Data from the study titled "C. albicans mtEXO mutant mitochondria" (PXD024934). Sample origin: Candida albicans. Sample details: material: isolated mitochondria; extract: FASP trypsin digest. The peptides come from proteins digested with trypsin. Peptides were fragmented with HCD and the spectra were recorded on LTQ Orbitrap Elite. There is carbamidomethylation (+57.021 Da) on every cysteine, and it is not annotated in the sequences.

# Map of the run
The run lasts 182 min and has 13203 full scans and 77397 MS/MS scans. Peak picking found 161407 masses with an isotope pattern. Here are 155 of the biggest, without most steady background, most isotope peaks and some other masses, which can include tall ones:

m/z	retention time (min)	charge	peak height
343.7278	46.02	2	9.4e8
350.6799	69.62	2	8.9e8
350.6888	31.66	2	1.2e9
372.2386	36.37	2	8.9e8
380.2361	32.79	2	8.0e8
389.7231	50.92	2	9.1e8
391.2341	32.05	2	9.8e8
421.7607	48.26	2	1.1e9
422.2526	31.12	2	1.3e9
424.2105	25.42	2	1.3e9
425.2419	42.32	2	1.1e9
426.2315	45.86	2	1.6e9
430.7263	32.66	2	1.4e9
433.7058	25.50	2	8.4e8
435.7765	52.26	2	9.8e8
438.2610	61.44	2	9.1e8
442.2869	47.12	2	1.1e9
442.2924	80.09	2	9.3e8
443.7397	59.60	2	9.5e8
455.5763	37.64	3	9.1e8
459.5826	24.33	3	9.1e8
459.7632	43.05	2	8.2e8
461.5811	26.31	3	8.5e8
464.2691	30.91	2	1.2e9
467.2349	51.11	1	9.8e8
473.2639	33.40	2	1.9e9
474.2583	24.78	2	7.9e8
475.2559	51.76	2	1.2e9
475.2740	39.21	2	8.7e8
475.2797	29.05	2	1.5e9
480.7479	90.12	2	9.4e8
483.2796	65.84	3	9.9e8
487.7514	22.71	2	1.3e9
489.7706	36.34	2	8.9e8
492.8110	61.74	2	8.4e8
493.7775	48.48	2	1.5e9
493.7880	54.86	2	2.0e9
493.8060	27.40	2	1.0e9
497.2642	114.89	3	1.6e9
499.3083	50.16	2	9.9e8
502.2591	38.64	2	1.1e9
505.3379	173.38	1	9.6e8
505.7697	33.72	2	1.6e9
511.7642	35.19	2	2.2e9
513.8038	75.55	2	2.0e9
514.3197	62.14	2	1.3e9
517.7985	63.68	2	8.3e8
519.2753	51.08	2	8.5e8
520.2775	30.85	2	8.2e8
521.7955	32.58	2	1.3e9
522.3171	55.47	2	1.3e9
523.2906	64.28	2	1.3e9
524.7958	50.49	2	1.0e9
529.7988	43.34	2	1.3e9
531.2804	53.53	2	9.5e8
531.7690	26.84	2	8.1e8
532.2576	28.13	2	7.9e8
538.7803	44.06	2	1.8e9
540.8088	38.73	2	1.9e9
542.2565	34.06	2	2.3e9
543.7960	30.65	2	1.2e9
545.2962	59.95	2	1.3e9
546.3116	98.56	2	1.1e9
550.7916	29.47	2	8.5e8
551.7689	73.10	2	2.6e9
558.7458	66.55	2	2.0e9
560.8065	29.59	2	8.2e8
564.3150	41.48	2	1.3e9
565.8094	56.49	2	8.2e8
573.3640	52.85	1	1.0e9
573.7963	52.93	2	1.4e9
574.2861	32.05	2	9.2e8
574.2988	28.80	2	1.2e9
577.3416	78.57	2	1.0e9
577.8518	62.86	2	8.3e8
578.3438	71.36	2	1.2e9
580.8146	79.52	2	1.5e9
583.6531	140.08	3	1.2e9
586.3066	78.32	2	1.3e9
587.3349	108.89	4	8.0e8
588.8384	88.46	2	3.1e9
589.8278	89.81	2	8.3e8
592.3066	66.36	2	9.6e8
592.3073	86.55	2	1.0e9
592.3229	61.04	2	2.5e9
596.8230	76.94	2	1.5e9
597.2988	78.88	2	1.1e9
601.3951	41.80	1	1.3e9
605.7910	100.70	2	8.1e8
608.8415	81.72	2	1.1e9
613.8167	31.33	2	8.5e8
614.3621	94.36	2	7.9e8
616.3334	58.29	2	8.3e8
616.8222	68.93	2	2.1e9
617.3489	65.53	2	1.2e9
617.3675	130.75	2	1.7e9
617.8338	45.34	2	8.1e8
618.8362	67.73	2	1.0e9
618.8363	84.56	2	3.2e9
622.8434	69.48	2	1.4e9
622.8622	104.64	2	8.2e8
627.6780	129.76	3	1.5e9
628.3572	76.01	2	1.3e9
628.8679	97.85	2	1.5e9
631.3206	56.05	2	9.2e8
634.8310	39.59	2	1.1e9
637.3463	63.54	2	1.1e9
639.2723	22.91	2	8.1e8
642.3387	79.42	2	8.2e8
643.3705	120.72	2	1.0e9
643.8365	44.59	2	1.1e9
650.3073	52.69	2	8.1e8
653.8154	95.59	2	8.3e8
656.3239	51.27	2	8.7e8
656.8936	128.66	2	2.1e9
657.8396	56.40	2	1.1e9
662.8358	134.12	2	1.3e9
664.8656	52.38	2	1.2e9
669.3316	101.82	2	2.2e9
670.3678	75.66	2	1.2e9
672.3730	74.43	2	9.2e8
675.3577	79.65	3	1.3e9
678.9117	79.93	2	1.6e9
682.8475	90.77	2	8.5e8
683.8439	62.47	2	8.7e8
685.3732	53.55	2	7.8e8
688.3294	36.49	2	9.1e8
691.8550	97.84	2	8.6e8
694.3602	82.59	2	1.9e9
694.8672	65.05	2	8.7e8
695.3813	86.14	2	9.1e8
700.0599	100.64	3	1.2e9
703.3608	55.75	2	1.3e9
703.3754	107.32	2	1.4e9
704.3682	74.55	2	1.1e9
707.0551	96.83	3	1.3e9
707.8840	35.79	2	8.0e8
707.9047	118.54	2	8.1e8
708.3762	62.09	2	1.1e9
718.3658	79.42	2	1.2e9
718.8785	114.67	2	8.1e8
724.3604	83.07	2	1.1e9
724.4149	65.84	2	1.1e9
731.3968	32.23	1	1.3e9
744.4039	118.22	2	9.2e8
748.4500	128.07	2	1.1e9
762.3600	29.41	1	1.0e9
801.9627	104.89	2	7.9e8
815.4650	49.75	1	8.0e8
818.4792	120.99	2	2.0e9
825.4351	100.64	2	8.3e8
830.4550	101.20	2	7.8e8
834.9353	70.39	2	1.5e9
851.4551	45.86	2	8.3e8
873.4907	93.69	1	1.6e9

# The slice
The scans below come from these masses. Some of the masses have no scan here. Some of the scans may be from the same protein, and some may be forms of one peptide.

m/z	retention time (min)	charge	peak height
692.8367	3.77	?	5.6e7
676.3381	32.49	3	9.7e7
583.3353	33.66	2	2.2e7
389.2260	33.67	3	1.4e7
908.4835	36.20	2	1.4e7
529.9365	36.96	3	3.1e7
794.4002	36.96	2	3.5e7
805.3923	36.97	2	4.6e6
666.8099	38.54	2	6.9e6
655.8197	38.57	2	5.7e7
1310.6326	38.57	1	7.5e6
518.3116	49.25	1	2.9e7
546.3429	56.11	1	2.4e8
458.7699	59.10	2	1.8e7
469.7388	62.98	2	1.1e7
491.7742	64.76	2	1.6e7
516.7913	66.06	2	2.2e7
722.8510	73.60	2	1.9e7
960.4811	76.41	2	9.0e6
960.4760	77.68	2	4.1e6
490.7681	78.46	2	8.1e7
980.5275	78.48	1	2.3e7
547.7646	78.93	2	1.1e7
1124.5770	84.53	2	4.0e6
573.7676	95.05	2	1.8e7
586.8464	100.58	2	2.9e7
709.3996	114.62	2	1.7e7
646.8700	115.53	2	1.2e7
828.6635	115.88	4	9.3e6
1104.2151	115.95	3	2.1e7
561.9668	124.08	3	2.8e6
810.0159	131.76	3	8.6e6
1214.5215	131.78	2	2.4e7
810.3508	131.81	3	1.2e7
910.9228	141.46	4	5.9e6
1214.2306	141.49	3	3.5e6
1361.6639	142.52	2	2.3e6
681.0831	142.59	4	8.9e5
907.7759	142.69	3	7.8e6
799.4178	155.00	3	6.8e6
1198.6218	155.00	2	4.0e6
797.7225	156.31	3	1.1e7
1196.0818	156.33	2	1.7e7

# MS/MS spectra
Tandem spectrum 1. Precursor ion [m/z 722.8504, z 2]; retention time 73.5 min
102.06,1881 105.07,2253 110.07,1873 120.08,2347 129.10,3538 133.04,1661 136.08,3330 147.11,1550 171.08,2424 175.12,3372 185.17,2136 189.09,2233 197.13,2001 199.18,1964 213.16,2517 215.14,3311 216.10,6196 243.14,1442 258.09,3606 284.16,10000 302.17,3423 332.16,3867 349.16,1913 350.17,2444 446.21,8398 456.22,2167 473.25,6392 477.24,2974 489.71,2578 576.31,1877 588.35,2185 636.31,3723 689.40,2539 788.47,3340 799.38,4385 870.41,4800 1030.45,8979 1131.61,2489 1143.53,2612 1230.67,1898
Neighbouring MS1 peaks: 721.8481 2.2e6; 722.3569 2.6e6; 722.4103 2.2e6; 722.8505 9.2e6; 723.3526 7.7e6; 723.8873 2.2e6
Best match: STLICAYYPSNR
Match confidence: 99%
Source protein: Proline--tRNA ligase, cytoplasmic (PRS, P78600)
Assigned peaks: b3-H2O+ 284.16; y8+ 1030.45; y4+ 473.25; y7+ 870.41; y6+ 799.38; y5+ 636.31; b3+ 302.17; y1+ 175.12; immonium Y 136.08; internal TL 215.14; y9+ 1143.53; b2-H2O+ 171.08; b2+ 189.09; y4-NH3+ 456.22; internal TL-H2O 197.13; immonium C(cam) 133.04
Likely co-fragmented peptide: SQVDEVVLVGGSTR, charge 2, m/z 723.38; its peaks: b2+ 216.10; y5+ 477.24; y6+ 576.31; y7+ 689.40; y8+ 788.47; y11+ 1131.61; y12+ 1230.67

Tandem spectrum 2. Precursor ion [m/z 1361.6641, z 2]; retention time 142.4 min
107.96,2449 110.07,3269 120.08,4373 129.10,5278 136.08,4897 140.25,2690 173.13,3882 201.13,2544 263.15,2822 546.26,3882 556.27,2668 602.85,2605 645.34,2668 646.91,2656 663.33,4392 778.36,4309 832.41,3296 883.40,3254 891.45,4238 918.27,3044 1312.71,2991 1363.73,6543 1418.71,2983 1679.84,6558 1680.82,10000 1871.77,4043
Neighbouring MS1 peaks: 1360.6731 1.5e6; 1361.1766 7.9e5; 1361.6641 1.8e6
Best match: TVESFVESYPISNMFVIDGEKDSK with an M+1 precursor
Match confidence: 60%
Other candidates: anything else 40%
Source protein: Uncharacterized protein (CAALFM_C602530CA, Q5AC28), if the peptide is right
Assigned peaks: y15+ 1679.84; y1-H2O+ 129.10; immonium Y 136.08; b6+ 663.33; immonium F 120.08; y7+ 778.36; y8+ 891.45; a2+ 173.13; b5-H2O+ 546.26; b6-H2O+ 645.34; b2+ 201.13

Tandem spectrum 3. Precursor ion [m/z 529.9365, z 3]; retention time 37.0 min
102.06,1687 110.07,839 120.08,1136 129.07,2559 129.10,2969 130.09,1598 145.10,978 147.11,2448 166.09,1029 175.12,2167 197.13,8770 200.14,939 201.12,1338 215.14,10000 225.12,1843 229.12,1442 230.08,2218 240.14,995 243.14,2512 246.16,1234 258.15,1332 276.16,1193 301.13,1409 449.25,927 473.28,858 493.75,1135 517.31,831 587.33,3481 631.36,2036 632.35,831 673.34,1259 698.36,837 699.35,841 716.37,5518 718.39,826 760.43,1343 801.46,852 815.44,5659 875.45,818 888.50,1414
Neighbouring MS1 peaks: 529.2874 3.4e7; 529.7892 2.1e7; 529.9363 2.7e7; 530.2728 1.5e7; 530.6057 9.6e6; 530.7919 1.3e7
Best match: EIDNIQDKNEIEK
Match confidence: 90%
Source protein: Uncharacterized protein (CAALFM_C602530CA, Q5AC28)
Assigned peaks: a2+ 215.14; y1-H2O+ 129.10; b2+ 243.14; y1+ 147.11; b2-H2O+ 225.12; a1+ 102.06; y1-NH3+ 130.09; y2-H2O+ 258.15; y11++ 673.34; y2+ 276.16; y8-NH3++ 493.75; y7+ 875.45
Likely co-fragmented peptide: ATSGINGALTR, charge 2, m/z 530.79; its peaks: y1+ 175.12; y5+ 517.31; y6+ 631.36; y8+ 801.46; y9+ 888.50

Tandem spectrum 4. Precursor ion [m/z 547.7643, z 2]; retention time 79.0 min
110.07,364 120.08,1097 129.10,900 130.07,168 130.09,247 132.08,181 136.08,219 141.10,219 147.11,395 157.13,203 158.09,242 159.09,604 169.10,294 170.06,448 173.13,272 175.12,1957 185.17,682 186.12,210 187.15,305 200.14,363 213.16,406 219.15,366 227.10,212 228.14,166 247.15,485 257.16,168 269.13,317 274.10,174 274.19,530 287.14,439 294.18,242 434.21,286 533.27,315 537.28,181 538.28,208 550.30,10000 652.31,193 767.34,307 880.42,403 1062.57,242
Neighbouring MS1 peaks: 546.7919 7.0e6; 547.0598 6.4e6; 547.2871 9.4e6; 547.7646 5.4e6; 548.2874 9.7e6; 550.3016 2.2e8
Best match: WDQEEIFK
Match confidence: 90%
Source protein: Proline--tRNA ligase, cytoplasmic (PRS, P78600)
Assigned peaks: immonium F 120.08; y1-H2O+ 129.10; immonium W 159.09; y1+ 147.11; y1-NH3+ 130.09; y2+ 294.18

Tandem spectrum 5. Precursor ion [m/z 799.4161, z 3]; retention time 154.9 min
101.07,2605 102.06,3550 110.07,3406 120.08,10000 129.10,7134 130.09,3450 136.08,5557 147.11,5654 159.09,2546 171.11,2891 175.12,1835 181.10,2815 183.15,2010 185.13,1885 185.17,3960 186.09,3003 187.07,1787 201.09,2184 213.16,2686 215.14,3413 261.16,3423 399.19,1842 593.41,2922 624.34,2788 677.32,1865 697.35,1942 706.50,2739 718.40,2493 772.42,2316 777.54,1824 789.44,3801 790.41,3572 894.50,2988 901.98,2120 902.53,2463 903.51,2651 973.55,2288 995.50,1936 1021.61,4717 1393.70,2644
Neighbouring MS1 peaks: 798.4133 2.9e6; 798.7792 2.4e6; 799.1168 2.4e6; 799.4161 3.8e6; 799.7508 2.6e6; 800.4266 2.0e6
Best match: LVGDEYLLVPTAEEEITNYVK with an M+1 precursor
Match confidence: 90%
Source protein: Proline--tRNA ligase, cytoplasmic (PRS, P78600)
Assigned peaks: y1-H2O+ 129.10; y1+ 147.11; immonium Y 136.08; a2+ 185.17; b7+ 790.41; immonium E 102.06; y1-NH3+ 130.09; y5+ 624.34; b2+ 213.16; y12+ 1393.70; y12++ 697.35; y8+ 995.50; b6+ 677.32; internal PTAE 399.19

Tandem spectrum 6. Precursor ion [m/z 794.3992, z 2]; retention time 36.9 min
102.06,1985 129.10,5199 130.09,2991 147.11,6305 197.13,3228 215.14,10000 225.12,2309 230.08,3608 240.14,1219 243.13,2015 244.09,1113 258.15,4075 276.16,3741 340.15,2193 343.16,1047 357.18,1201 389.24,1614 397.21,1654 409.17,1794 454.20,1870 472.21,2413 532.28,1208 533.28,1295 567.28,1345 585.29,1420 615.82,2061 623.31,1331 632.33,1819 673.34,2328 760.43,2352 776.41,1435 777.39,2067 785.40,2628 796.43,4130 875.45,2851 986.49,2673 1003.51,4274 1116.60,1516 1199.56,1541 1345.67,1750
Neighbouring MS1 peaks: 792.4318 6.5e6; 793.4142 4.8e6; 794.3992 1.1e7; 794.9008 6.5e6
The same neutral mass as scan 3, at another charge and at about the same time. The peaks in common include scan 3's b2+, y1+, y2+, y7+ and y11++.
Best match: EIDNIQDKNEIEK
Match confidence: 99%
Source protein: Uncharacterized protein (CAALFM_C602530CA, Q5AC28)
Assigned peaks: a2+ 215.14; y1+ 147.11; y1-H2O+ 129.10; y8+ 1003.51; y2-H2O+ 258.15; y2+ 276.16; internal DN 230.08; y1-NH3+ 130.09; y7+ 875.45; y8-NH3+ 986.49; precursor-H2O++ 785.40; b4+ 472.21; y6+ 760.43; y11++ 673.34; b2-H2O+ 225.12; b3-H2O+ 340.15; y10++ 615.82; b2+ 243.13; a1+ 102.06; b4-H2O+ 454.20; y5+ 632.33; y11+ 1345.67; y3+ 389.24; b10+ 1199.56; y9+ 1116.60; b5+ 585.29; b5-H2O+ 567.28; internal IQD 357.18; internal QD 244.09; internal IDN 343.16

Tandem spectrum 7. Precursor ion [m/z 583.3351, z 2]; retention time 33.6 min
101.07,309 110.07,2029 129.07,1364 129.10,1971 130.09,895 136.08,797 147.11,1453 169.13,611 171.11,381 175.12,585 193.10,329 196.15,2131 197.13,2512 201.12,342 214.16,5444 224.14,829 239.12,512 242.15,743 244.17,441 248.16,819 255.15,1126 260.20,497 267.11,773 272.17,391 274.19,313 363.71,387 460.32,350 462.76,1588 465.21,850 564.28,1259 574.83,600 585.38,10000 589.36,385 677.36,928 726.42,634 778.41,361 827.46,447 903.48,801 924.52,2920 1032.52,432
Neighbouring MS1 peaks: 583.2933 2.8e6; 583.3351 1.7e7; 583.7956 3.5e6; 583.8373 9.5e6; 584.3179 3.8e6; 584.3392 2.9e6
Best match: QIPTHEVLTK
Match confidence: 99%
Source protein: Proline--tRNA ligase, cytoplasmic (PRS, P78600)
Assigned peaks: a2+ 214.16; y8+ 924.52; immonium H 110.07; y1-H2O+ 129.10; y8++ 462.76; y1+ 147.11; internal PTHEV 564.28; internal PTHEVL 677.36; y1-NH3+ 130.09; internal PTHE 465.21; b2-H2O+ 224.14; y2+ 248.16; internal HE 267.11; b2+ 242.15; y6+ 726.42; precursor-NH3++ 574.83; internal TH 239.12; y7+ 827.46; y6++ 363.71; y5+ 589.36; y4+ 460.32; a1+ 101.07

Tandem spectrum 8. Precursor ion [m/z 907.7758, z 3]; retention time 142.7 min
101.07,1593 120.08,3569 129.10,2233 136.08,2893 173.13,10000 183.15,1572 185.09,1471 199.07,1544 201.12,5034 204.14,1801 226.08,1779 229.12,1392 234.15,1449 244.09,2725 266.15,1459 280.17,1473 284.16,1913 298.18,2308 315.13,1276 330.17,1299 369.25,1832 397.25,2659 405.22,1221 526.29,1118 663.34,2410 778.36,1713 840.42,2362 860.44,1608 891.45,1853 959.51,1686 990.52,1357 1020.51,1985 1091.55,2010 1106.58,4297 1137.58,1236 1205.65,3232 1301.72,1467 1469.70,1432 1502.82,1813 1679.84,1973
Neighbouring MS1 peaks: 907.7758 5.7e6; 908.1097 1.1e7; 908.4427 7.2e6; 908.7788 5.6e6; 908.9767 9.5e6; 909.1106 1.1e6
Best match: TVESFVESYPISNMFVIDGEKDSK
Match confidence: 90%
Source protein: Uncharacterized protein (CAALFM_C602530CA, Q5AC28)
Assigned peaks: a2+ 173.13; b2+ 201.12; immonium F 120.08; immonium Y 136.08; b6+ 663.34; y15++ 840.42; internal PIS 298.18; y1-H2O+ 129.10; y15+ 1679.84; y8+ 891.45; y7+ 778.36; internal PIS-H2O 280.17; y2+ 234.15; y13+ 1469.70; internal VE 229.12; y9+ 990.52; b3+ 330.17; y10+ 1137.58

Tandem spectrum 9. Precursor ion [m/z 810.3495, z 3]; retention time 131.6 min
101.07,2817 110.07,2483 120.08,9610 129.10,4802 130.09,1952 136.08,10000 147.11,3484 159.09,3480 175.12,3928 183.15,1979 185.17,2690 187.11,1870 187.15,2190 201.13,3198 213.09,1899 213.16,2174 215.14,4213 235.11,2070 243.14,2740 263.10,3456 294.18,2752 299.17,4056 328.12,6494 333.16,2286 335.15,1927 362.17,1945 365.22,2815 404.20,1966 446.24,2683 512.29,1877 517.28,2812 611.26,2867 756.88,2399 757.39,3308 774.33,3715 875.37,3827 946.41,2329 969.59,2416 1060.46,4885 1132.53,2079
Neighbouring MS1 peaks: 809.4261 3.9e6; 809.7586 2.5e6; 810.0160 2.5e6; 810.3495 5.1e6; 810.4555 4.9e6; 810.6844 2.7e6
Best match: QEYFCSLPDDINATYFECR with an M+1 precursor
Match confidence: 90%
Source protein: Uncharacterized protein (CAALFM_C602530CA, Q5AC28)
Assigned peaks: immonium Y 136.08; immonium F 120.08; internal PDD 328.12; y8+ 1060.46; internal INA 299.17; y1+ 175.12; y6+ 875.37; y5+ 774.33; y4+ 611.26; a1+ 101.07; y7+ 946.41; y2+ 335.15

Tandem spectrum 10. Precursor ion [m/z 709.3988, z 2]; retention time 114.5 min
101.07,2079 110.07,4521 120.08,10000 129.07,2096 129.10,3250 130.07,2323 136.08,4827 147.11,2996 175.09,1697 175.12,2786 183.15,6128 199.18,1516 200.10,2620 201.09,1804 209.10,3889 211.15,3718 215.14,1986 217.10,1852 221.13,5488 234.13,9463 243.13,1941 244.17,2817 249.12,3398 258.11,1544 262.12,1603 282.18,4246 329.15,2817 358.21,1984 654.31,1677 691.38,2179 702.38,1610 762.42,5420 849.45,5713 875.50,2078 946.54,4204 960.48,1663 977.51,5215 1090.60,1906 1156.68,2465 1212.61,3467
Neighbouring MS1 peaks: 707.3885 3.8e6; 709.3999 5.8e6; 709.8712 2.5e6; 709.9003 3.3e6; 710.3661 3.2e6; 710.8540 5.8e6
Best match: NFPLALYQINPK
Match confidence: 99%
Source protein: Proline--tRNA ligase, cytoplasmic (PRS, P78600)
Assigned peaks: immonium F 120.08; a2+ 234.13; y6+ 762.42; immonium Y 136.08; internal PLA 282.18; y8+ 946.54; y1-H2O+ 129.10; y1+ 147.11; y2+ 244.17; y10+ 1156.68; immonium Q 101.07; y7+ 875.50; y3+ 358.21; b2+ 262.12
Likely co-fragmented peptide: AGAELQSATSAAVSR, charge 2, m/z 709.87; its peaks: b2+ 129.07; y1+ 175.12; b3+ 200.10; b4+ 329.15; y7+ 691.38; y9+ 849.45; y10+ 977.51; y11+ 1090.60

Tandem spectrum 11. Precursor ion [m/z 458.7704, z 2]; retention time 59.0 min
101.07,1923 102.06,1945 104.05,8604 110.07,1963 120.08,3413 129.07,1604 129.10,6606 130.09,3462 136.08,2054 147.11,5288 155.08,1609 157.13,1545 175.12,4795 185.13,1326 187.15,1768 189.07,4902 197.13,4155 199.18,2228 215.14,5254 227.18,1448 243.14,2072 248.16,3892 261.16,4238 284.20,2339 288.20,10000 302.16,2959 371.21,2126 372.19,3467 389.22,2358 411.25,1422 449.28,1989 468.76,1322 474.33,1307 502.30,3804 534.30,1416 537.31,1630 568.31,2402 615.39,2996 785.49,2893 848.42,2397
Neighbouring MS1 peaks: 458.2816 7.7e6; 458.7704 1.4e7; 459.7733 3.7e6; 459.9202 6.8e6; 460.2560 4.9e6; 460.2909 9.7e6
Best match: MGLLIQNK
Match confidence: 99%
Source protein: Proline--tRNA ligase, cytoplasmic (PRS, P78600)
Assigned peaks: immonium M 104.05; y1-H2O+ 129.10; y1+ 147.11; b2+ 189.07; y2+ 261.16; y4+ 502.30; y3-NH3+ 372.19; y1-NH3+ 130.09; y5+ 615.39; b3+ 302.16; y7+ 785.49; y3+ 389.22; internal GLL 284.20; y3-H2O+ 371.21; immonium Q 101.07

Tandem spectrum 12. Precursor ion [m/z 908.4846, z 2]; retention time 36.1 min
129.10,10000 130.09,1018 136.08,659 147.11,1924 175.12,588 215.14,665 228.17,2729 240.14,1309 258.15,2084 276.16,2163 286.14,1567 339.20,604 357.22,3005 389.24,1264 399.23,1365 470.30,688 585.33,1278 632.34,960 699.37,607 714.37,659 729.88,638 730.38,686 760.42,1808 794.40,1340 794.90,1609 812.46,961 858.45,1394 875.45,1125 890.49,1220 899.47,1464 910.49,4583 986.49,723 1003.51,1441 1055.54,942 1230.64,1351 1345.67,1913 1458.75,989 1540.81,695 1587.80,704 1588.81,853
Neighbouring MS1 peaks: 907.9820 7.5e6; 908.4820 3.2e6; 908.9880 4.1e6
Best match: VKEIDNIQDKNEIEK with an M+1 precursor
Match confidence: 99%
Source protein: Uncharacterized protein (CAALFM_C602530CA, Q5AC28)
Assigned peaks: y1-H2O+ 129.10; b3+ 357.22; b2+ 228.17; y2+ 276.16; y2-H2O+ 258.15; y1+ 147.11; y11+ 1345.67; y6+ 760.42; y13++ isotope 794.90; precursor-NH3++ 899.47; y8+ 1003.51; y14++ 858.45; y10+ 1230.64; y13++ 794.40; b5+ 585.33; y3+ 389.24; y7+ 875.45; y1-NH3+ 130.09; y12+ 1458.75; b7+ 812.46; b9+ 1055.54; y13+ isotope 1588.81; y8-NH3+ 986.49; y13+ 1587.80; b4+ 470.30; y12++ isotope 730.38; y12++ 729.88; b6+ 699.37; b3-H2O+ 339.20

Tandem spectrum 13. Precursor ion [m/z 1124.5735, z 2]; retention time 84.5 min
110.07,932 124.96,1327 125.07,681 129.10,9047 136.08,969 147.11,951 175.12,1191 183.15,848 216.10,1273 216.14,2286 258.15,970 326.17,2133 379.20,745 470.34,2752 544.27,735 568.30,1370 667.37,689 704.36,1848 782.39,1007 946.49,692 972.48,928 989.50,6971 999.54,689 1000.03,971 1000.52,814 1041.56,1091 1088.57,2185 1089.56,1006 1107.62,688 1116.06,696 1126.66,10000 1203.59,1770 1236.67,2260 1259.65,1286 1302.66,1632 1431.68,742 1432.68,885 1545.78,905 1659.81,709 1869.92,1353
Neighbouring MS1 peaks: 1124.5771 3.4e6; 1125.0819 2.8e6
Best match: YSKPLDLEVDVPTSNNSIEK
Match confidence: 99%
Source protein: Proline--tRNA ligase, cytoplasmic (PRS, P78600)
Assigned peaks: y1-H2O+ 129.10; y9+ 989.50; y10+ 1088.57; internal PLD 326.17; b6+ 704.36; y11+ 1203.59; y12+ 1302.66; internal PLDLE 568.30; y17+ 1869.92; b11+ 1259.65; y18++ isotope 1000.03; y2-H2O+ 258.15; immonium Y 136.08; y1+ 147.11; y9-NH3+ 972.48; y13+ isotope 1432.68; b3+ 379.20; y13+ 1431.68; y15+ 1659.81; precursor-NH3++ 1116.06; b8+ 946.49; internal PLDLEV 667.37; y18++ 999.54

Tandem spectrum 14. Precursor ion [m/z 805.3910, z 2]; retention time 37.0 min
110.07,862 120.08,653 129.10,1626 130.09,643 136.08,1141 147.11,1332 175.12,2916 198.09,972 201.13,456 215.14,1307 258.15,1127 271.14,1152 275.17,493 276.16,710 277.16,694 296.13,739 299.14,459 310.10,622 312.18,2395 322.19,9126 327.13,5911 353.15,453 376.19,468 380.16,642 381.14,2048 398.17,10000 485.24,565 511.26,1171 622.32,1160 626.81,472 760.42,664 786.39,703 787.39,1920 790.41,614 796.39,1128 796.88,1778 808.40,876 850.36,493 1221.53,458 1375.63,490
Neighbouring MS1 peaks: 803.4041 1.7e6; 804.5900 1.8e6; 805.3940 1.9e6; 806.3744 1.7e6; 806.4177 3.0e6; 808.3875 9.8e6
Best match: EIDNIQDKNEIEK and a sodium ion in place of a proton (+21.982 Da), position not fixed by the fragments
Match confidence: 40%
Other candidates: anything else 60%
Source protein: Uncharacterized protein (CAALFM_C602530CA, Q5AC28), if the peptide is right
Assigned peaks: precursor-NH3++ 796.88; y1-H2O+ 129.10; y1+ 147.11; a2+ 215.14; precursor-H2O++ 796.39; y2-H2O+ 258.15; y2+ 276.16; y6+ 760.42; y1-NH3+ 130.09; b7+ 850.36; y10++ 626.81; b10+ 1221.53

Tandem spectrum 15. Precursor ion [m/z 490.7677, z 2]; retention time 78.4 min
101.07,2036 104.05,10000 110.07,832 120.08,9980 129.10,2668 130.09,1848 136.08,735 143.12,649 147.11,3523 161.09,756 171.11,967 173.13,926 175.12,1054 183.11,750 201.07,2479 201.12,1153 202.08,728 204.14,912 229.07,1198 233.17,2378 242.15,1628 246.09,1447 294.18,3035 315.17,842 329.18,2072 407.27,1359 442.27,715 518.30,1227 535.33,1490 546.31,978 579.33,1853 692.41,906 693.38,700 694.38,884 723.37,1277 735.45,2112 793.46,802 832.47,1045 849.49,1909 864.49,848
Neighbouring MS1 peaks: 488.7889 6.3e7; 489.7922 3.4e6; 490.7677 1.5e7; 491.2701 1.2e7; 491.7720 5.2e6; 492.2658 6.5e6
Best match: MNSIQLFK
Match confidence: 99%
Source protein: Uncharacterized protein (CAALFM_C602530CA, Q5AC28)
Assigned peaks: immonium M 104.05; immonium F 120.08; y1+ 147.11; y2+ 294.18; y1-H2O+ 129.10; y6+ 735.45; internal SIQ 329.18; immonium Q 101.07; y7+ 849.49; y1-NH3+ 130.09; internal IQ 242.15; y4+ 535.33; b2+ 246.09; y3+ 407.27; y4-NH3+ 518.30; b2-NH3+ 229.07; internal SI 201.12; y7-NH3+ 832.47; internal SI-CO 173.13; internal SI-H2O 183.11; internal NS 202.08; internal SIQL 442.27

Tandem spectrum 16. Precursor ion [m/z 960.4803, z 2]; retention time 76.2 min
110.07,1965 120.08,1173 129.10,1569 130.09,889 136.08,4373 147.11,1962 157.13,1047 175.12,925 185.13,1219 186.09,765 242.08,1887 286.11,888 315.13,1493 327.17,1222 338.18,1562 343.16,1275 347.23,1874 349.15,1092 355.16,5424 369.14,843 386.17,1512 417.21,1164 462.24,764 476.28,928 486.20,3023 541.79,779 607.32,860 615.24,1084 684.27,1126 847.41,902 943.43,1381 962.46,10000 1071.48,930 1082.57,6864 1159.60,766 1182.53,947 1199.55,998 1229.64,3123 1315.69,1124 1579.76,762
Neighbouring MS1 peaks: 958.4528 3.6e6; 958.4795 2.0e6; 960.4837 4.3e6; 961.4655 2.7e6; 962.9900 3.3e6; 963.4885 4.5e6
Best match: ESSVSTVFPPSQQIEQR with an M+1 precursor
Match confidence: 50%
Other candidates: anything else 50%
Source protein: Uncharacterized protein (CAALFM_C602530CA, Q5AC28), if the peptide is right
Assigned peaks: y9+ 1082.57; y10+ 1229.64; immonium F 120.08; y1+ 175.12; b3-H2O+ 286.11; y9++ 541.79

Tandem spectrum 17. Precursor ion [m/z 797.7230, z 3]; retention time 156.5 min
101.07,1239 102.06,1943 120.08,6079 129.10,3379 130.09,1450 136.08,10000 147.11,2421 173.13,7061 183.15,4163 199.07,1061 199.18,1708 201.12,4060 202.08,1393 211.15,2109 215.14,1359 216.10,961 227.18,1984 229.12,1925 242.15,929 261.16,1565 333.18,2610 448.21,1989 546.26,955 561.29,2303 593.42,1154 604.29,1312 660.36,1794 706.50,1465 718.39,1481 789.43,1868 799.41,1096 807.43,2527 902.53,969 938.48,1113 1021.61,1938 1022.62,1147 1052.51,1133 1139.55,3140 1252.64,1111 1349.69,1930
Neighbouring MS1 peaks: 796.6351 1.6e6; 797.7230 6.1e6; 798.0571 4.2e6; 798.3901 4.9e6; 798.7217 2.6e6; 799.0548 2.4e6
Against scan 8, this peptide measures about 330.16 Da lighter. Shared peaks include scan 8's b2+. Moved by the same mass: scan 8's y7+ to 448.21 (y4+ here), y8+ to 561.29 (y5+ here), y9+ to 660.36 (y6+ here), y10+ to 807.43 (y7+ here), y15+ to 1349.69 (y12+ here).
Best match: TVESFVESYPISNMFVIDGEK
Match confidence: 99%
Source protein: Uncharacterized protein (CAALFM_C602530CA, Q5AC28)
Assigned peaks: immonium Y 136.08; a2+ 173.13; immonium F 120.08; internal PI-CO 183.15; b2+ 201.12; y1-H2O+ 129.10; b10+ 1139.55; y3+ 333.18; y7+ 807.43; y1+ 147.11; y5+ 561.29; internal PI 211.15; y4+ 448.21; immonium E 102.06; y12+ 1349.69; internal VE 229.12; y7-H2O+ 789.43; y6+ 660.36; y1-NH3+ 130.09; internal SN 202.08; y9+ 1052.51; y8+ 938.48; y11+ 1252.64; b5-H2O+ 546.26

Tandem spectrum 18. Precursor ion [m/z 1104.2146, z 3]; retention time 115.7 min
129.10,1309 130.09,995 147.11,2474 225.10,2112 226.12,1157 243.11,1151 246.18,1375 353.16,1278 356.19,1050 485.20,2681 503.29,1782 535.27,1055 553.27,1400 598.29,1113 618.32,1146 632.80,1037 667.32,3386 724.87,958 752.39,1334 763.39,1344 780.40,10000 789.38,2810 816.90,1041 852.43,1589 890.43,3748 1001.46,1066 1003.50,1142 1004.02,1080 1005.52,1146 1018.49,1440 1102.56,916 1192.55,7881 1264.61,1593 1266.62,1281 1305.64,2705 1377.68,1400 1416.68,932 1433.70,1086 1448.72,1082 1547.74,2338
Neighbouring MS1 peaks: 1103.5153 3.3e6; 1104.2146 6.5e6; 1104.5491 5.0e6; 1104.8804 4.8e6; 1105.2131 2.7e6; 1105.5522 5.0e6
Best match: SHQSLNLPQGSDIATTLNQLSSQTGNDQEVK
Match confidence: 99%
Source protein: Uncharacterized protein (CAALFM_C602530CA, Q5AC28)
Assigned peaks: b7+ 780.40; y11+ 1192.55; y8+ 890.43; b6+ 667.32; y7+ 789.38; y12+ 1305.64; internal PQGSD 485.20; y1+ 147.11; y14+ 1547.74; b2+ 225.10; y4+ 503.29; b12+ 1264.61; y9+ 1018.49; b5+ 553.27; b13+ 1377.68; y2+ 246.18; y1-H2O+ 129.10; b3+ 353.16; internal PQ 226.12; internal NQ 243.11; y5+ 618.32; b9+ 1005.52; b19++ 1003.50; internal PQGSDI 598.29; y13+ 1433.70; b14+ 1448.72; y9-NH3+ 1001.46; b5-H2O+ 535.27; internal LNQ 356.19; b16-H2O++ 816.90; b12++ 632.80; y1-NH3+ 130.09; b14++ 724.87; y13-NH3+ 1416.68

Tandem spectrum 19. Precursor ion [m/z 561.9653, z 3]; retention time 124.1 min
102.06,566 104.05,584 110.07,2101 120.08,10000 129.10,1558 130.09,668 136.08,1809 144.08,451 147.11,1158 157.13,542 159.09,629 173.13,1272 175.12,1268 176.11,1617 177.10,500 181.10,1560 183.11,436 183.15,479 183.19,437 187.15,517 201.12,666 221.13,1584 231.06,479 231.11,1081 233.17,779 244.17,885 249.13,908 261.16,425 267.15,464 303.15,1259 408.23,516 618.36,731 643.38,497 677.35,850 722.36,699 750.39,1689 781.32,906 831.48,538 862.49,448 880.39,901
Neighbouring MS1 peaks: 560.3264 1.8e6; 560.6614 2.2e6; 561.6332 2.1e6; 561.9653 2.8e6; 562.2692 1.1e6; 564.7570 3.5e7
Best match: SKFPDFPISNFINR with an M+2 precursor
Match confidence: 50%
Other candidates: anything else 50%
Source protein: Proline--tRNA ligase, cytoplasmic (PRS, P78600), if the peptide is right
Assigned peaks: immonium F 120.08; y6+ 750.39; y1+ 175.12; b6+ 722.36

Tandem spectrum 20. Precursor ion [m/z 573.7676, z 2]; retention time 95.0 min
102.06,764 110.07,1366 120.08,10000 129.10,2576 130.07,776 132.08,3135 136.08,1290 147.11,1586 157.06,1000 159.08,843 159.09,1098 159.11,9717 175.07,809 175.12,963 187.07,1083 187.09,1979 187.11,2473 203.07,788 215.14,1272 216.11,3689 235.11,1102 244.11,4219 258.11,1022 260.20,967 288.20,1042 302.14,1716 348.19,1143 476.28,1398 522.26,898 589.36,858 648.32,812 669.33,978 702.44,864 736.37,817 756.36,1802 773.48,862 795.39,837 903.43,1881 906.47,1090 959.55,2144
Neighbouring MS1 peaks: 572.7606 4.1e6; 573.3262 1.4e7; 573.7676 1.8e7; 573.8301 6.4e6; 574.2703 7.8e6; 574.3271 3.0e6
Best match: GWFSFSSSNK
Match confidence: 99%
Source protein: Uncharacterized protein (CAALFM_C602530CA, Q5AC28)
Assigned peaks: immonium F 120.08; b2+ 244.11; a2+ 216.11; y1-H2O+ 129.10; y8+ 903.43; y7+ 756.36; y1+ 147.11; y3+ 348.19; immonium W 159.09; y6+ 669.33; y5+ 522.26
Likely co-fragmented peptide: SVDAALLSEIK, charge 2, m/z 573.33; its peaks: b2+ 187.11; y2+ 260.20; b3+ 302.14; y4+ 476.28; y5+ 589.36; y6+ 702.44; y7+ 773.48; y9+ 959.55

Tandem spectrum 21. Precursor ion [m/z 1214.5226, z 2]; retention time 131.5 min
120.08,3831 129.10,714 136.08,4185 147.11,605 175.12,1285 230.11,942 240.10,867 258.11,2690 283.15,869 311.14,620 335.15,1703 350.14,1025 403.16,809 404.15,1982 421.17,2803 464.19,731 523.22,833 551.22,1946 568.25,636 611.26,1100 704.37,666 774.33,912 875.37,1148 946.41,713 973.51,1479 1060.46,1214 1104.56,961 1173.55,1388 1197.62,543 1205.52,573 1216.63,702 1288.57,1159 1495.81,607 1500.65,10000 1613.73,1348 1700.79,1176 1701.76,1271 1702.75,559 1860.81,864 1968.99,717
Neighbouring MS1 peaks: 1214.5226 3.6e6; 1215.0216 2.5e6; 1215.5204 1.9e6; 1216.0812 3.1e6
Best match: QEYFCSLPDDINATYFECR
Match confidence: 99%
Source protein: Uncharacterized protein (CAALFM_C602530CA, Q5AC28)
Assigned peaks: y12+ 1500.65; immonium Y 136.08; immonium F 120.08; b3+ 421.17; b2+ 258.11; b3-NH3+ 404.15; b4-NH3+ 551.22; y2+ 335.15; y9+ 1173.55; y13+ 1613.73; y1+ 175.12; y8+ 1060.46; y10+ 1288.57; y6+ 875.37; y4+ 611.26; a2+ 230.11; y5+ 774.33; internal YF-CO 283.15; b2-H2O+ 240.10; y15+ 1860.81; b3-H2O+ 403.16; y3+ 464.19; y7+ 946.41; b4+ 568.25; internal YF 311.14; precursor-H2O++ 1205.52

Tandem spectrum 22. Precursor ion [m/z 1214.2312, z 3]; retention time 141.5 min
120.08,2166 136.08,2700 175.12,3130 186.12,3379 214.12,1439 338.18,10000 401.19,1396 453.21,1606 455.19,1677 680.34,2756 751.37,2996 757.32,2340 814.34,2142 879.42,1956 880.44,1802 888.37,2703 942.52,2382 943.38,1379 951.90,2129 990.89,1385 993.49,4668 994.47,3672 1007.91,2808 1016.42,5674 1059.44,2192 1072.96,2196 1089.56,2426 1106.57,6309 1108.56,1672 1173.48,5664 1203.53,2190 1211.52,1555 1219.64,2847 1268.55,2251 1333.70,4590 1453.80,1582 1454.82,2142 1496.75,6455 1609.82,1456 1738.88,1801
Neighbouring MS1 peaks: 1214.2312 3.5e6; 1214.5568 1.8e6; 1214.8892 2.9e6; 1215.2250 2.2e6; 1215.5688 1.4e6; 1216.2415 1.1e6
Best match: NVNDNNHHNNPQDNFQEIYNILNQANIDYR
Match confidence: 99%
Source protein: Proline--tRNA ligase, cytoplasmic (PRS, P78600)
Assigned peaks: y2+ 338.18; y12+ 1496.75; y9+ 1106.57; b17++ 1016.42; b10+ 1173.48; y8+ 993.49; y11+ 1333.70; a2+ 186.12; y1+ 175.12; y6+ 751.37; y10+ 1219.64; b17-NH3++ 1007.91; y5+ 680.34; immonium Y 136.08; b13++ 757.32; b18++ 1072.96; b9+ 1059.44; immonium F 120.08; b14++ 814.34; b16++ 951.90; y14+ 1738.88; internal NPQD 455.19; y3+ 453.21; b20++ 1211.52; b2+ 214.12; b16-NH3++ 943.38

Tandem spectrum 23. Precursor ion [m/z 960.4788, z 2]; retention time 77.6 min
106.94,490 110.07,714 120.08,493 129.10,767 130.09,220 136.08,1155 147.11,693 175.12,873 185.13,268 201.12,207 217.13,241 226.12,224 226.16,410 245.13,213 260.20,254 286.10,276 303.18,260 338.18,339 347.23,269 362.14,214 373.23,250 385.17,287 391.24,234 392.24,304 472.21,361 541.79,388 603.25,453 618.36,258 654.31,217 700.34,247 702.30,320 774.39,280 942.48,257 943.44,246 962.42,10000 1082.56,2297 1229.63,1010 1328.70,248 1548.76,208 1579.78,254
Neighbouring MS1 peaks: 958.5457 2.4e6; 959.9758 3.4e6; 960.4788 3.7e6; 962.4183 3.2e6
Best match: ESSVSTVFPPSQQIEQR with an M+1 precursor
Match confidence: 85%
Other candidates: anything else 15%
Source protein: Uncharacterized protein (CAALFM_C602530CA, Q5AC28)
Assigned peaks: y9+ 1082.56; y10+ 1229.63; y1+ 175.12; immonium F 120.08; y9++ 541.79; b5-H2O+ 472.21; b4-H2O+ 385.17; b3-H2O+ 286.10; y2+ 303.18; y11+ 1328.70

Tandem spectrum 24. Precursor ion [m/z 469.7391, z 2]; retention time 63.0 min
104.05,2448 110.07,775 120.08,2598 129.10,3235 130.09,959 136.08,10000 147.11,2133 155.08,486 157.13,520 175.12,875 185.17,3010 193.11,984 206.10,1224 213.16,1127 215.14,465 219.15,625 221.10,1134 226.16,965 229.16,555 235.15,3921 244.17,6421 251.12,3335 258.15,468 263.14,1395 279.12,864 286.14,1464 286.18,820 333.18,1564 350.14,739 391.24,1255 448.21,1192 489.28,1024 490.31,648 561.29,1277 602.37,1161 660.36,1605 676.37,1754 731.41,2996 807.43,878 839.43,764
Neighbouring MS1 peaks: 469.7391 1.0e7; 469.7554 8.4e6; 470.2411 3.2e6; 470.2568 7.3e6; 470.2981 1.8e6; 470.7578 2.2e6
Compared with scan 17, the neutral mass is about 1452.68 Da lighter. Recurring here: that scan's y1+, y3+, y4+, y5+, y6+ and y7+.
Best match: MFVIDGEK
Match confidence: 99%
Source protein: Uncharacterized protein (CAALFM_C602530CA, Q5AC28)
Assigned peaks: a2+ 251.12; y1-H2O+ 129.10; immonium F 120.08; immonium M 104.05; y1+ 147.11; y6+ 660.36; y3+ 333.18; internal IDG 286.14; y5+ 561.29; y4+ 448.21; y1-NH3+ 130.09; y7+ 807.43; b2+ 279.12; y2-H2O+ 258.15

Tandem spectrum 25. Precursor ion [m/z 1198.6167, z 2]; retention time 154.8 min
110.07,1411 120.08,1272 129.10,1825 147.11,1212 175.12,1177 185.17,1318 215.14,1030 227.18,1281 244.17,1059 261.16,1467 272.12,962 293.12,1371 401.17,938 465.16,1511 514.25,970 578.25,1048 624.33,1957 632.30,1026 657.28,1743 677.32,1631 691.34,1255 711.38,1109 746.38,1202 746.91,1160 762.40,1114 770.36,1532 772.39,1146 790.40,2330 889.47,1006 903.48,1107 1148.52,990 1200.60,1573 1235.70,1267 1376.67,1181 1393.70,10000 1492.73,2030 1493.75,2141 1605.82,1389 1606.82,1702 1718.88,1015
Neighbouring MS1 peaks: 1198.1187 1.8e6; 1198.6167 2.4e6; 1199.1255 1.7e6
Best match: LVGDEYLLVPTAEEEITNYVK with an M+1 precursor
Match confidence: 90%
Source protein: Proline--tRNA ligase, cytoplasmic (PRS, P78600)
Assigned peaks: y12+ 1393.70; b7+ 790.40; y13+ isotope 1493.75; y13+ 1492.73; y5+ 624.33; y1-H2O+ 129.10; internal PTAEEE 657.28; y14+ isotope 1606.82; b6+ 677.32; internal GDEY 465.16; y14+ 1605.82; internal EY 293.12; a2+ 185.17; internal LL 227.18; y1+ 147.11; y12-NH3+ 1376.67; b7-H2O+ 772.39; a7+ 762.40; b8+ 903.48; internal IT 215.14; b5+ 514.25; internal VGD 272.12; internal VGDE 401.17

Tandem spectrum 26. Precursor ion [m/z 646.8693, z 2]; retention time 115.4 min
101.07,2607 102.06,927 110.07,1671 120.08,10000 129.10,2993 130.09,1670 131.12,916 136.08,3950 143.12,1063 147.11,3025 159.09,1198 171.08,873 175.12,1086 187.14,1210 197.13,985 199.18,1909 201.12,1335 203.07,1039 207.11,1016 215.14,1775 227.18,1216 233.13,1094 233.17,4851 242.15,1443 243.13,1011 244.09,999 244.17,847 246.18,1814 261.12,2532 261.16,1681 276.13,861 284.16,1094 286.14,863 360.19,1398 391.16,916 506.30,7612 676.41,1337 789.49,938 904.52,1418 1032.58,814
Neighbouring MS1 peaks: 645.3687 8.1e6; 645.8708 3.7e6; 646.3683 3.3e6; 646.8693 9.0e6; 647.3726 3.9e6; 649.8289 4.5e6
Best match: IFQDLGIPYVK
Match confidence: 99%
Source protein: Proline--tRNA ligase, cytoplasmic (PRS, P78600)
Assigned peaks: immonium F 120.08; y4+ 506.30; a2+ 233.17; immonium Y 136.08; y1+ 147.11; y1-H2O+ 129.10; immonium Q 101.07; internal PY 261.12; y2+ 246.18; b2+ 261.16; y1-NH3+ 130.09; y8+ 904.52; internal PYV 360.19; y6+ 676.41; internal PY-CO 233.13; internal QD 244.09; y7+ 789.49; internal FQD 391.16; internal DLG 286.14; internal FQ 276.13; y9+ 1032.58

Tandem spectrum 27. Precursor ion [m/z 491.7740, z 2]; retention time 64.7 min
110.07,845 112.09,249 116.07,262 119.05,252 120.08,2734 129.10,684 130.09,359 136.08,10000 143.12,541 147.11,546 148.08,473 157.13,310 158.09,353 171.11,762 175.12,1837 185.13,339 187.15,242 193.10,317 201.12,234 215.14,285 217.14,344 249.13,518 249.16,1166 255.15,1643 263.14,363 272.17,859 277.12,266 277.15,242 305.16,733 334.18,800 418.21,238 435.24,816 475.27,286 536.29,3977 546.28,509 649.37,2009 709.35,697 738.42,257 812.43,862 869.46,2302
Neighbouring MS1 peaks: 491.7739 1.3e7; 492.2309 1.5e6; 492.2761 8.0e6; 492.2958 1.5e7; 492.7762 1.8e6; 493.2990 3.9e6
Best match: LGYITYPR
Match confidence: 99%
Source protein: Proline--tRNA ligase, cytoplasmic (PRS, P78600)
Assigned peaks: immonium Y 136.08; y4+ 536.29; y7+ 869.46; y5+ 649.37; y1+ 175.12; y2-NH3+ 255.15; y6+ 812.43; y2+ 272.17; y3+ 435.24; b3+ 334.18; b2+ 171.11; a2+ 143.12; y1-NH3+ 158.09; internal IT 215.14; immonium R-NH3 112.09; internal IT-CO 187.15; y3-NH3+ 418.21

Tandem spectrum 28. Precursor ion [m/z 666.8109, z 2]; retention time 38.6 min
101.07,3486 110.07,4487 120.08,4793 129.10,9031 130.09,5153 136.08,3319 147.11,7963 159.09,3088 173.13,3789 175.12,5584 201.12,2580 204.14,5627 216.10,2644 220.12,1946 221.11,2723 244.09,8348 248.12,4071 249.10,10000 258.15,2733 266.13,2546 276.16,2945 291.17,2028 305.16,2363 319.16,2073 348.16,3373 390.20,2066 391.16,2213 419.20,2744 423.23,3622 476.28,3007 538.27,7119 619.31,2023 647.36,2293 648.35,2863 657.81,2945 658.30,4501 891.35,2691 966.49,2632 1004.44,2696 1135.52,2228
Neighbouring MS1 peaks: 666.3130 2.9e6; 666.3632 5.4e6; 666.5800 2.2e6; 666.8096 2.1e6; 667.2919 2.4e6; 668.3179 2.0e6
Best match: QSIICTTTDSGK and a sodium ion in place of a proton (+21.982 Da), position not fixed by the fragments
Match confidence: 90%
Source protein: Uncharacterized protein (CAALFM_C602530CA, Q5AC28)
Assigned peaks: y1-H2O+ 129.10; y1+ 147.11; y2+ 204.14; y1-NH3+ 130.09; precursor-NH3++ 658.30; a1+ 101.07; precursor-H2O++ 657.81; y9+ 1004.44; y8+ 891.35; b2+ 216.10; y3+ 291.17

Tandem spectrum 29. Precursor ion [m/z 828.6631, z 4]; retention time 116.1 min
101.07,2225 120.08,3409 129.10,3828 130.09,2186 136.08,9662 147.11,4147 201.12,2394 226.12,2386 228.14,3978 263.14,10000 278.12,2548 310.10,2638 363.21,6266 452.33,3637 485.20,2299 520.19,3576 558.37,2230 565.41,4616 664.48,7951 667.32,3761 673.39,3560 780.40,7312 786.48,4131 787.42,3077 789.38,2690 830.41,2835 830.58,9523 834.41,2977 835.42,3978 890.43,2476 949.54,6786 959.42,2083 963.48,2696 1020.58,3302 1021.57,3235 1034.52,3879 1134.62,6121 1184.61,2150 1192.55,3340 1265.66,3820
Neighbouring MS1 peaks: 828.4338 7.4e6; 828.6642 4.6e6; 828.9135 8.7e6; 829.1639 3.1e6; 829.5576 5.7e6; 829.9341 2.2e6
Best match: SHQSLNLPQGSDIATTLNQLSSQTGNDQEVK with an M+1 precursor
Match confidence: 55%
Other candidates: anything else 45%
Source protein: Uncharacterized protein (CAALFM_C602530CA, Q5AC28), if the peptide is right
Assigned peaks: b7+ 780.40; y1+ 147.11; y1-H2O+ 129.10; b6+ 667.32; y11+ 1192.55; y7+ 789.38; y8+ 890.43; immonium Q 101.07; y1-NH3+ 130.09

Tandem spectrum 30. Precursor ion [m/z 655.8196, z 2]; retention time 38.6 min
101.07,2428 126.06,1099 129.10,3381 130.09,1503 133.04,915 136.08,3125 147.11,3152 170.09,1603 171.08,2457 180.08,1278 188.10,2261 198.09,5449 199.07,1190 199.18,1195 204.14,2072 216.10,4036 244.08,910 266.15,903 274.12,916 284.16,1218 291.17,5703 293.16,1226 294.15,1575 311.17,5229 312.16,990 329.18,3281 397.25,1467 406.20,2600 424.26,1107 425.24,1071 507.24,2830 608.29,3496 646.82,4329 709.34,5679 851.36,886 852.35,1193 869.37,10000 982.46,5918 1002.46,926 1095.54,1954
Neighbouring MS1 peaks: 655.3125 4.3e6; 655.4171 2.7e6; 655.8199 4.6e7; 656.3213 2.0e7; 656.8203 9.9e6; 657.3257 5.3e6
Against scan 28, the neutral mass is about 21.98 Da lighter. Shared peaks include that scan's b2+, y1+, y2+ and y3+. Shifted by that mass: scan 28's y8+ to 869.37, y9+ to 982.46.
Best match: QSIICTTTDSGK
Match confidence: 99%
Source protein: Uncharacterized protein (CAALFM_C602530CA, Q5AC28)
Assigned peaks: y8+ 869.37; y9+ 982.46; y3+ 291.17; y7+ 709.34; b2-H2O+ 198.09; b3-H2O+ 311.17; precursor-H2O++ 646.82; b2+ 216.10; y6+ 608.29; y1-H2O+ 129.10; b3+ 329.18; y1+ 147.11; y5+ 507.24; y4+ 406.20; a1+ 101.07; a2+ 188.10; y2+ 204.14; y10+ 1095.54; y1-NH3+ 130.09; y8-NH3+ 852.35; b2-NH3+ 199.07; b4-H2O+ 424.26; b4-NH3+ 425.24; b3-NH3+ 312.16; b9-H2O+ 1002.46; internal IC 274.12; immonium C(cam) 133.04; y8-H2O+ 851.36

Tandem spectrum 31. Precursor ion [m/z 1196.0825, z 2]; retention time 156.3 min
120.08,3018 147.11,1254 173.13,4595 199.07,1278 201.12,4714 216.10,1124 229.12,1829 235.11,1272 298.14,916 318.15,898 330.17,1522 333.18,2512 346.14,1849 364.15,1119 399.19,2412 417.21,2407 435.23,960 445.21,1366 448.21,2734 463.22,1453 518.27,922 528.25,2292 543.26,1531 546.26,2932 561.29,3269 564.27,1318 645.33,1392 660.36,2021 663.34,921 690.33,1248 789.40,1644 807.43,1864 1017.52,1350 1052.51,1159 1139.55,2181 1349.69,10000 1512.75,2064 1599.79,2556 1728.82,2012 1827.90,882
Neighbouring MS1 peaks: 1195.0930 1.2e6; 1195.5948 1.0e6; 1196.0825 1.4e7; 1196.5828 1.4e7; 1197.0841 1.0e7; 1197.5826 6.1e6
Same neutral mass as scan 17, in a different charge state and at about the same time. The peaks in common include scan 17's y1+, y3+, y4+, y5+, y6+, y7+, y9+ and y12+.
Best match: TVESFVESYPISNMFVIDGEK
Match confidence: 99%
Source protein: Uncharacterized protein (CAALFM_C602530CA, Q5AC28)
Assigned peaks: y12+ 1349.69; b2+ 201.12; a2+ 173.13; y5+ 561.29; immonium F 120.08; b5-H2O+ 546.26; y4+ 448.21; y14+ 1599.79; y3+ 333.18; b4-H2O+ 399.19; y13+ 1512.75; y6+ 660.36; y15+ 1728.82; y7+ 807.43; internal ESF-H2O 346.14; internal VE 229.12; internal PISNM 543.26; internal VESF 463.22; b6-H2O+ 645.33; b5+ 564.27; internal SF 235.11; y1+ 147.11; internal PISNMF 690.33; y9+ 1052.51; internal ESF 364.15; b6+ 663.34; y16+ 1827.90

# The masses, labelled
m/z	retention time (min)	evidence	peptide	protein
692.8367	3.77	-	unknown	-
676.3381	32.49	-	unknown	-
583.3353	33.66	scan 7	QIPTHEVLTK	PRS
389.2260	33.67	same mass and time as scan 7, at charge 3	QIPTHEVLTK	PRS
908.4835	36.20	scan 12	VKEIDNIQDKNEIEK with an M+1 precursor	Uncharacterized protein (Q5AC28)
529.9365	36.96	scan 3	EIDNIQDKNEIEK	Uncharacterized protein (Q5AC28)
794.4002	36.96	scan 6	EIDNIQDKNEIEK	Uncharacterized protein (Q5AC28)
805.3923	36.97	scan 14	EIDNIQDKNEIEK with a sodium ion in place of a proton (+21.982 Da) (unlocalised) (only a guess)	Uncharacterized protein (Q5AC28), if the peptide is right
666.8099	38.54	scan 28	QSIICTTTDSGK + a sodium ion in place of a proton (+21.982 Da) (site open)	Uncharacterized protein (Q5AC28)
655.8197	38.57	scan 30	QSIICTTTDSGK	Uncharacterized protein (Q5AC28)
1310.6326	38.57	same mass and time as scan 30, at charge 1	QSIICTTTDSGK	Uncharacterized protein (Q5AC28)
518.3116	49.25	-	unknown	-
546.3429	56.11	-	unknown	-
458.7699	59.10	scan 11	MGLLIQNK	PRS
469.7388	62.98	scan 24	MFVIDGEK	Uncharacterized protein (Q5AC28)
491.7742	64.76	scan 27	LGYITYPR	PRS
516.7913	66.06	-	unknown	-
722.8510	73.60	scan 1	STLICAYYPSNR	PRS
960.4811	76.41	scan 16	ESSVSTVFPPSQQIEQR with an M+1 precursor (only a guess)	Uncharacterized protein (Q5AC28), if the peptide is right
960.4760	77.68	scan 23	ESSVSTVFPPSQQIEQR with an M+1 precursor	Uncharacterized protein (Q5AC28)
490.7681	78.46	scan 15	MNSIQLFK	Uncharacterized protein (Q5AC28)
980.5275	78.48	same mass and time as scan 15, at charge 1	MNSIQLFK	Uncharacterized protein (Q5AC28)
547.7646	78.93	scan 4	WDQEEIFK	PRS
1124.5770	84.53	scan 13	YSKPLDLEVDVPTSNNSIEK	PRS
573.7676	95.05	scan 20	GWFSFSSSNK	Uncharacterized protein (Q5AC28)
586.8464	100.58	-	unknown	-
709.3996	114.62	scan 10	NFPLALYQINPK	PRS
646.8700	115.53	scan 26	IFQDLGIPYVK	PRS
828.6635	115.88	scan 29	SHQSLNLPQGSDIATTLNQLSSQTGNDQEVK with an M+1 precursor (uncertain)	Uncharacterized protein (Q5AC28), if the peptide is right
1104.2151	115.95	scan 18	SHQSLNLPQGSDIATTLNQLSSQTGNDQEVK	Uncharacterized protein (Q5AC28)
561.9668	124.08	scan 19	SKFPDFPISNFINR with an M+2 precursor (uncertain)	PRS, if the peptide is right
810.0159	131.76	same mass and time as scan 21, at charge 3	QEYFCSLPDDINATYFECR	Uncharacterized protein (Q5AC28)
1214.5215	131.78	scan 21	QEYFCSLPDDINATYFECR	Uncharacterized protein (Q5AC28)
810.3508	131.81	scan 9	QEYFCSLPDDINATYFECR with an M+1 precursor	Uncharacterized protein (Q5AC28)
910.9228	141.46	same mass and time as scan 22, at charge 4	NVNDNNHHNNPQDNFQEIYNILNQANIDYR	PRS
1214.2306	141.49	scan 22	NVNDNNHHNNPQDNFQEIYNILNQANIDYR	PRS
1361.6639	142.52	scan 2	TVESFVESYPISNMFVIDGEKDSK with an M+1 precursor (uncertain)	Uncharacterized protein (Q5AC28), if the peptide is right
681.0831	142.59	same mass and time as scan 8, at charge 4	TVESFVESYPISNMFVIDGEKDSK	Uncharacterized protein (Q5AC28)
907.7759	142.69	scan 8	TVESFVESYPISNMFVIDGEKDSK	Uncharacterized protein (Q5AC28)
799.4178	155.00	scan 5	LVGDEYLLVPTAEEEITNYVK with an M+1 precursor	PRS
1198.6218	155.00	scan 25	LVGDEYLLVPTAEEEITNYVK with an M+1 precursor	PRS
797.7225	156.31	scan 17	TVESFVESYPISNMFVIDGEK	Uncharacterized protein (Q5AC28)
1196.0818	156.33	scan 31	TVESFVESYPISNMFVIDGEK	Uncharacterized protein (Q5AC28)

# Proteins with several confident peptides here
- Scans 1, 4, 5, 7, 10, 11, 13, 22, 25, 26 and 27: 10 peptides of Proline--tRNA ligase, cytoplasmic (PRS, P78600). These scans cover residues 29-46, 55-62, 96-124, 133-144, 190-200, 266-277, 381-400 and 453-482 of its 575 residues. Scan 19 may belong here too.
- Scans 3, 6, 8, 9, 12, 15, 17, 18, 20, 21, 23, 24, 28, 30 and 31: 11 peptides of Uncharacterized protein (CAALFM_C602530CA, Q5AC28). These scans cover residues 2-110, 117-124 and 129-147 of its 150 residues. Scans 2, 14, 16 and 29 may belong here too.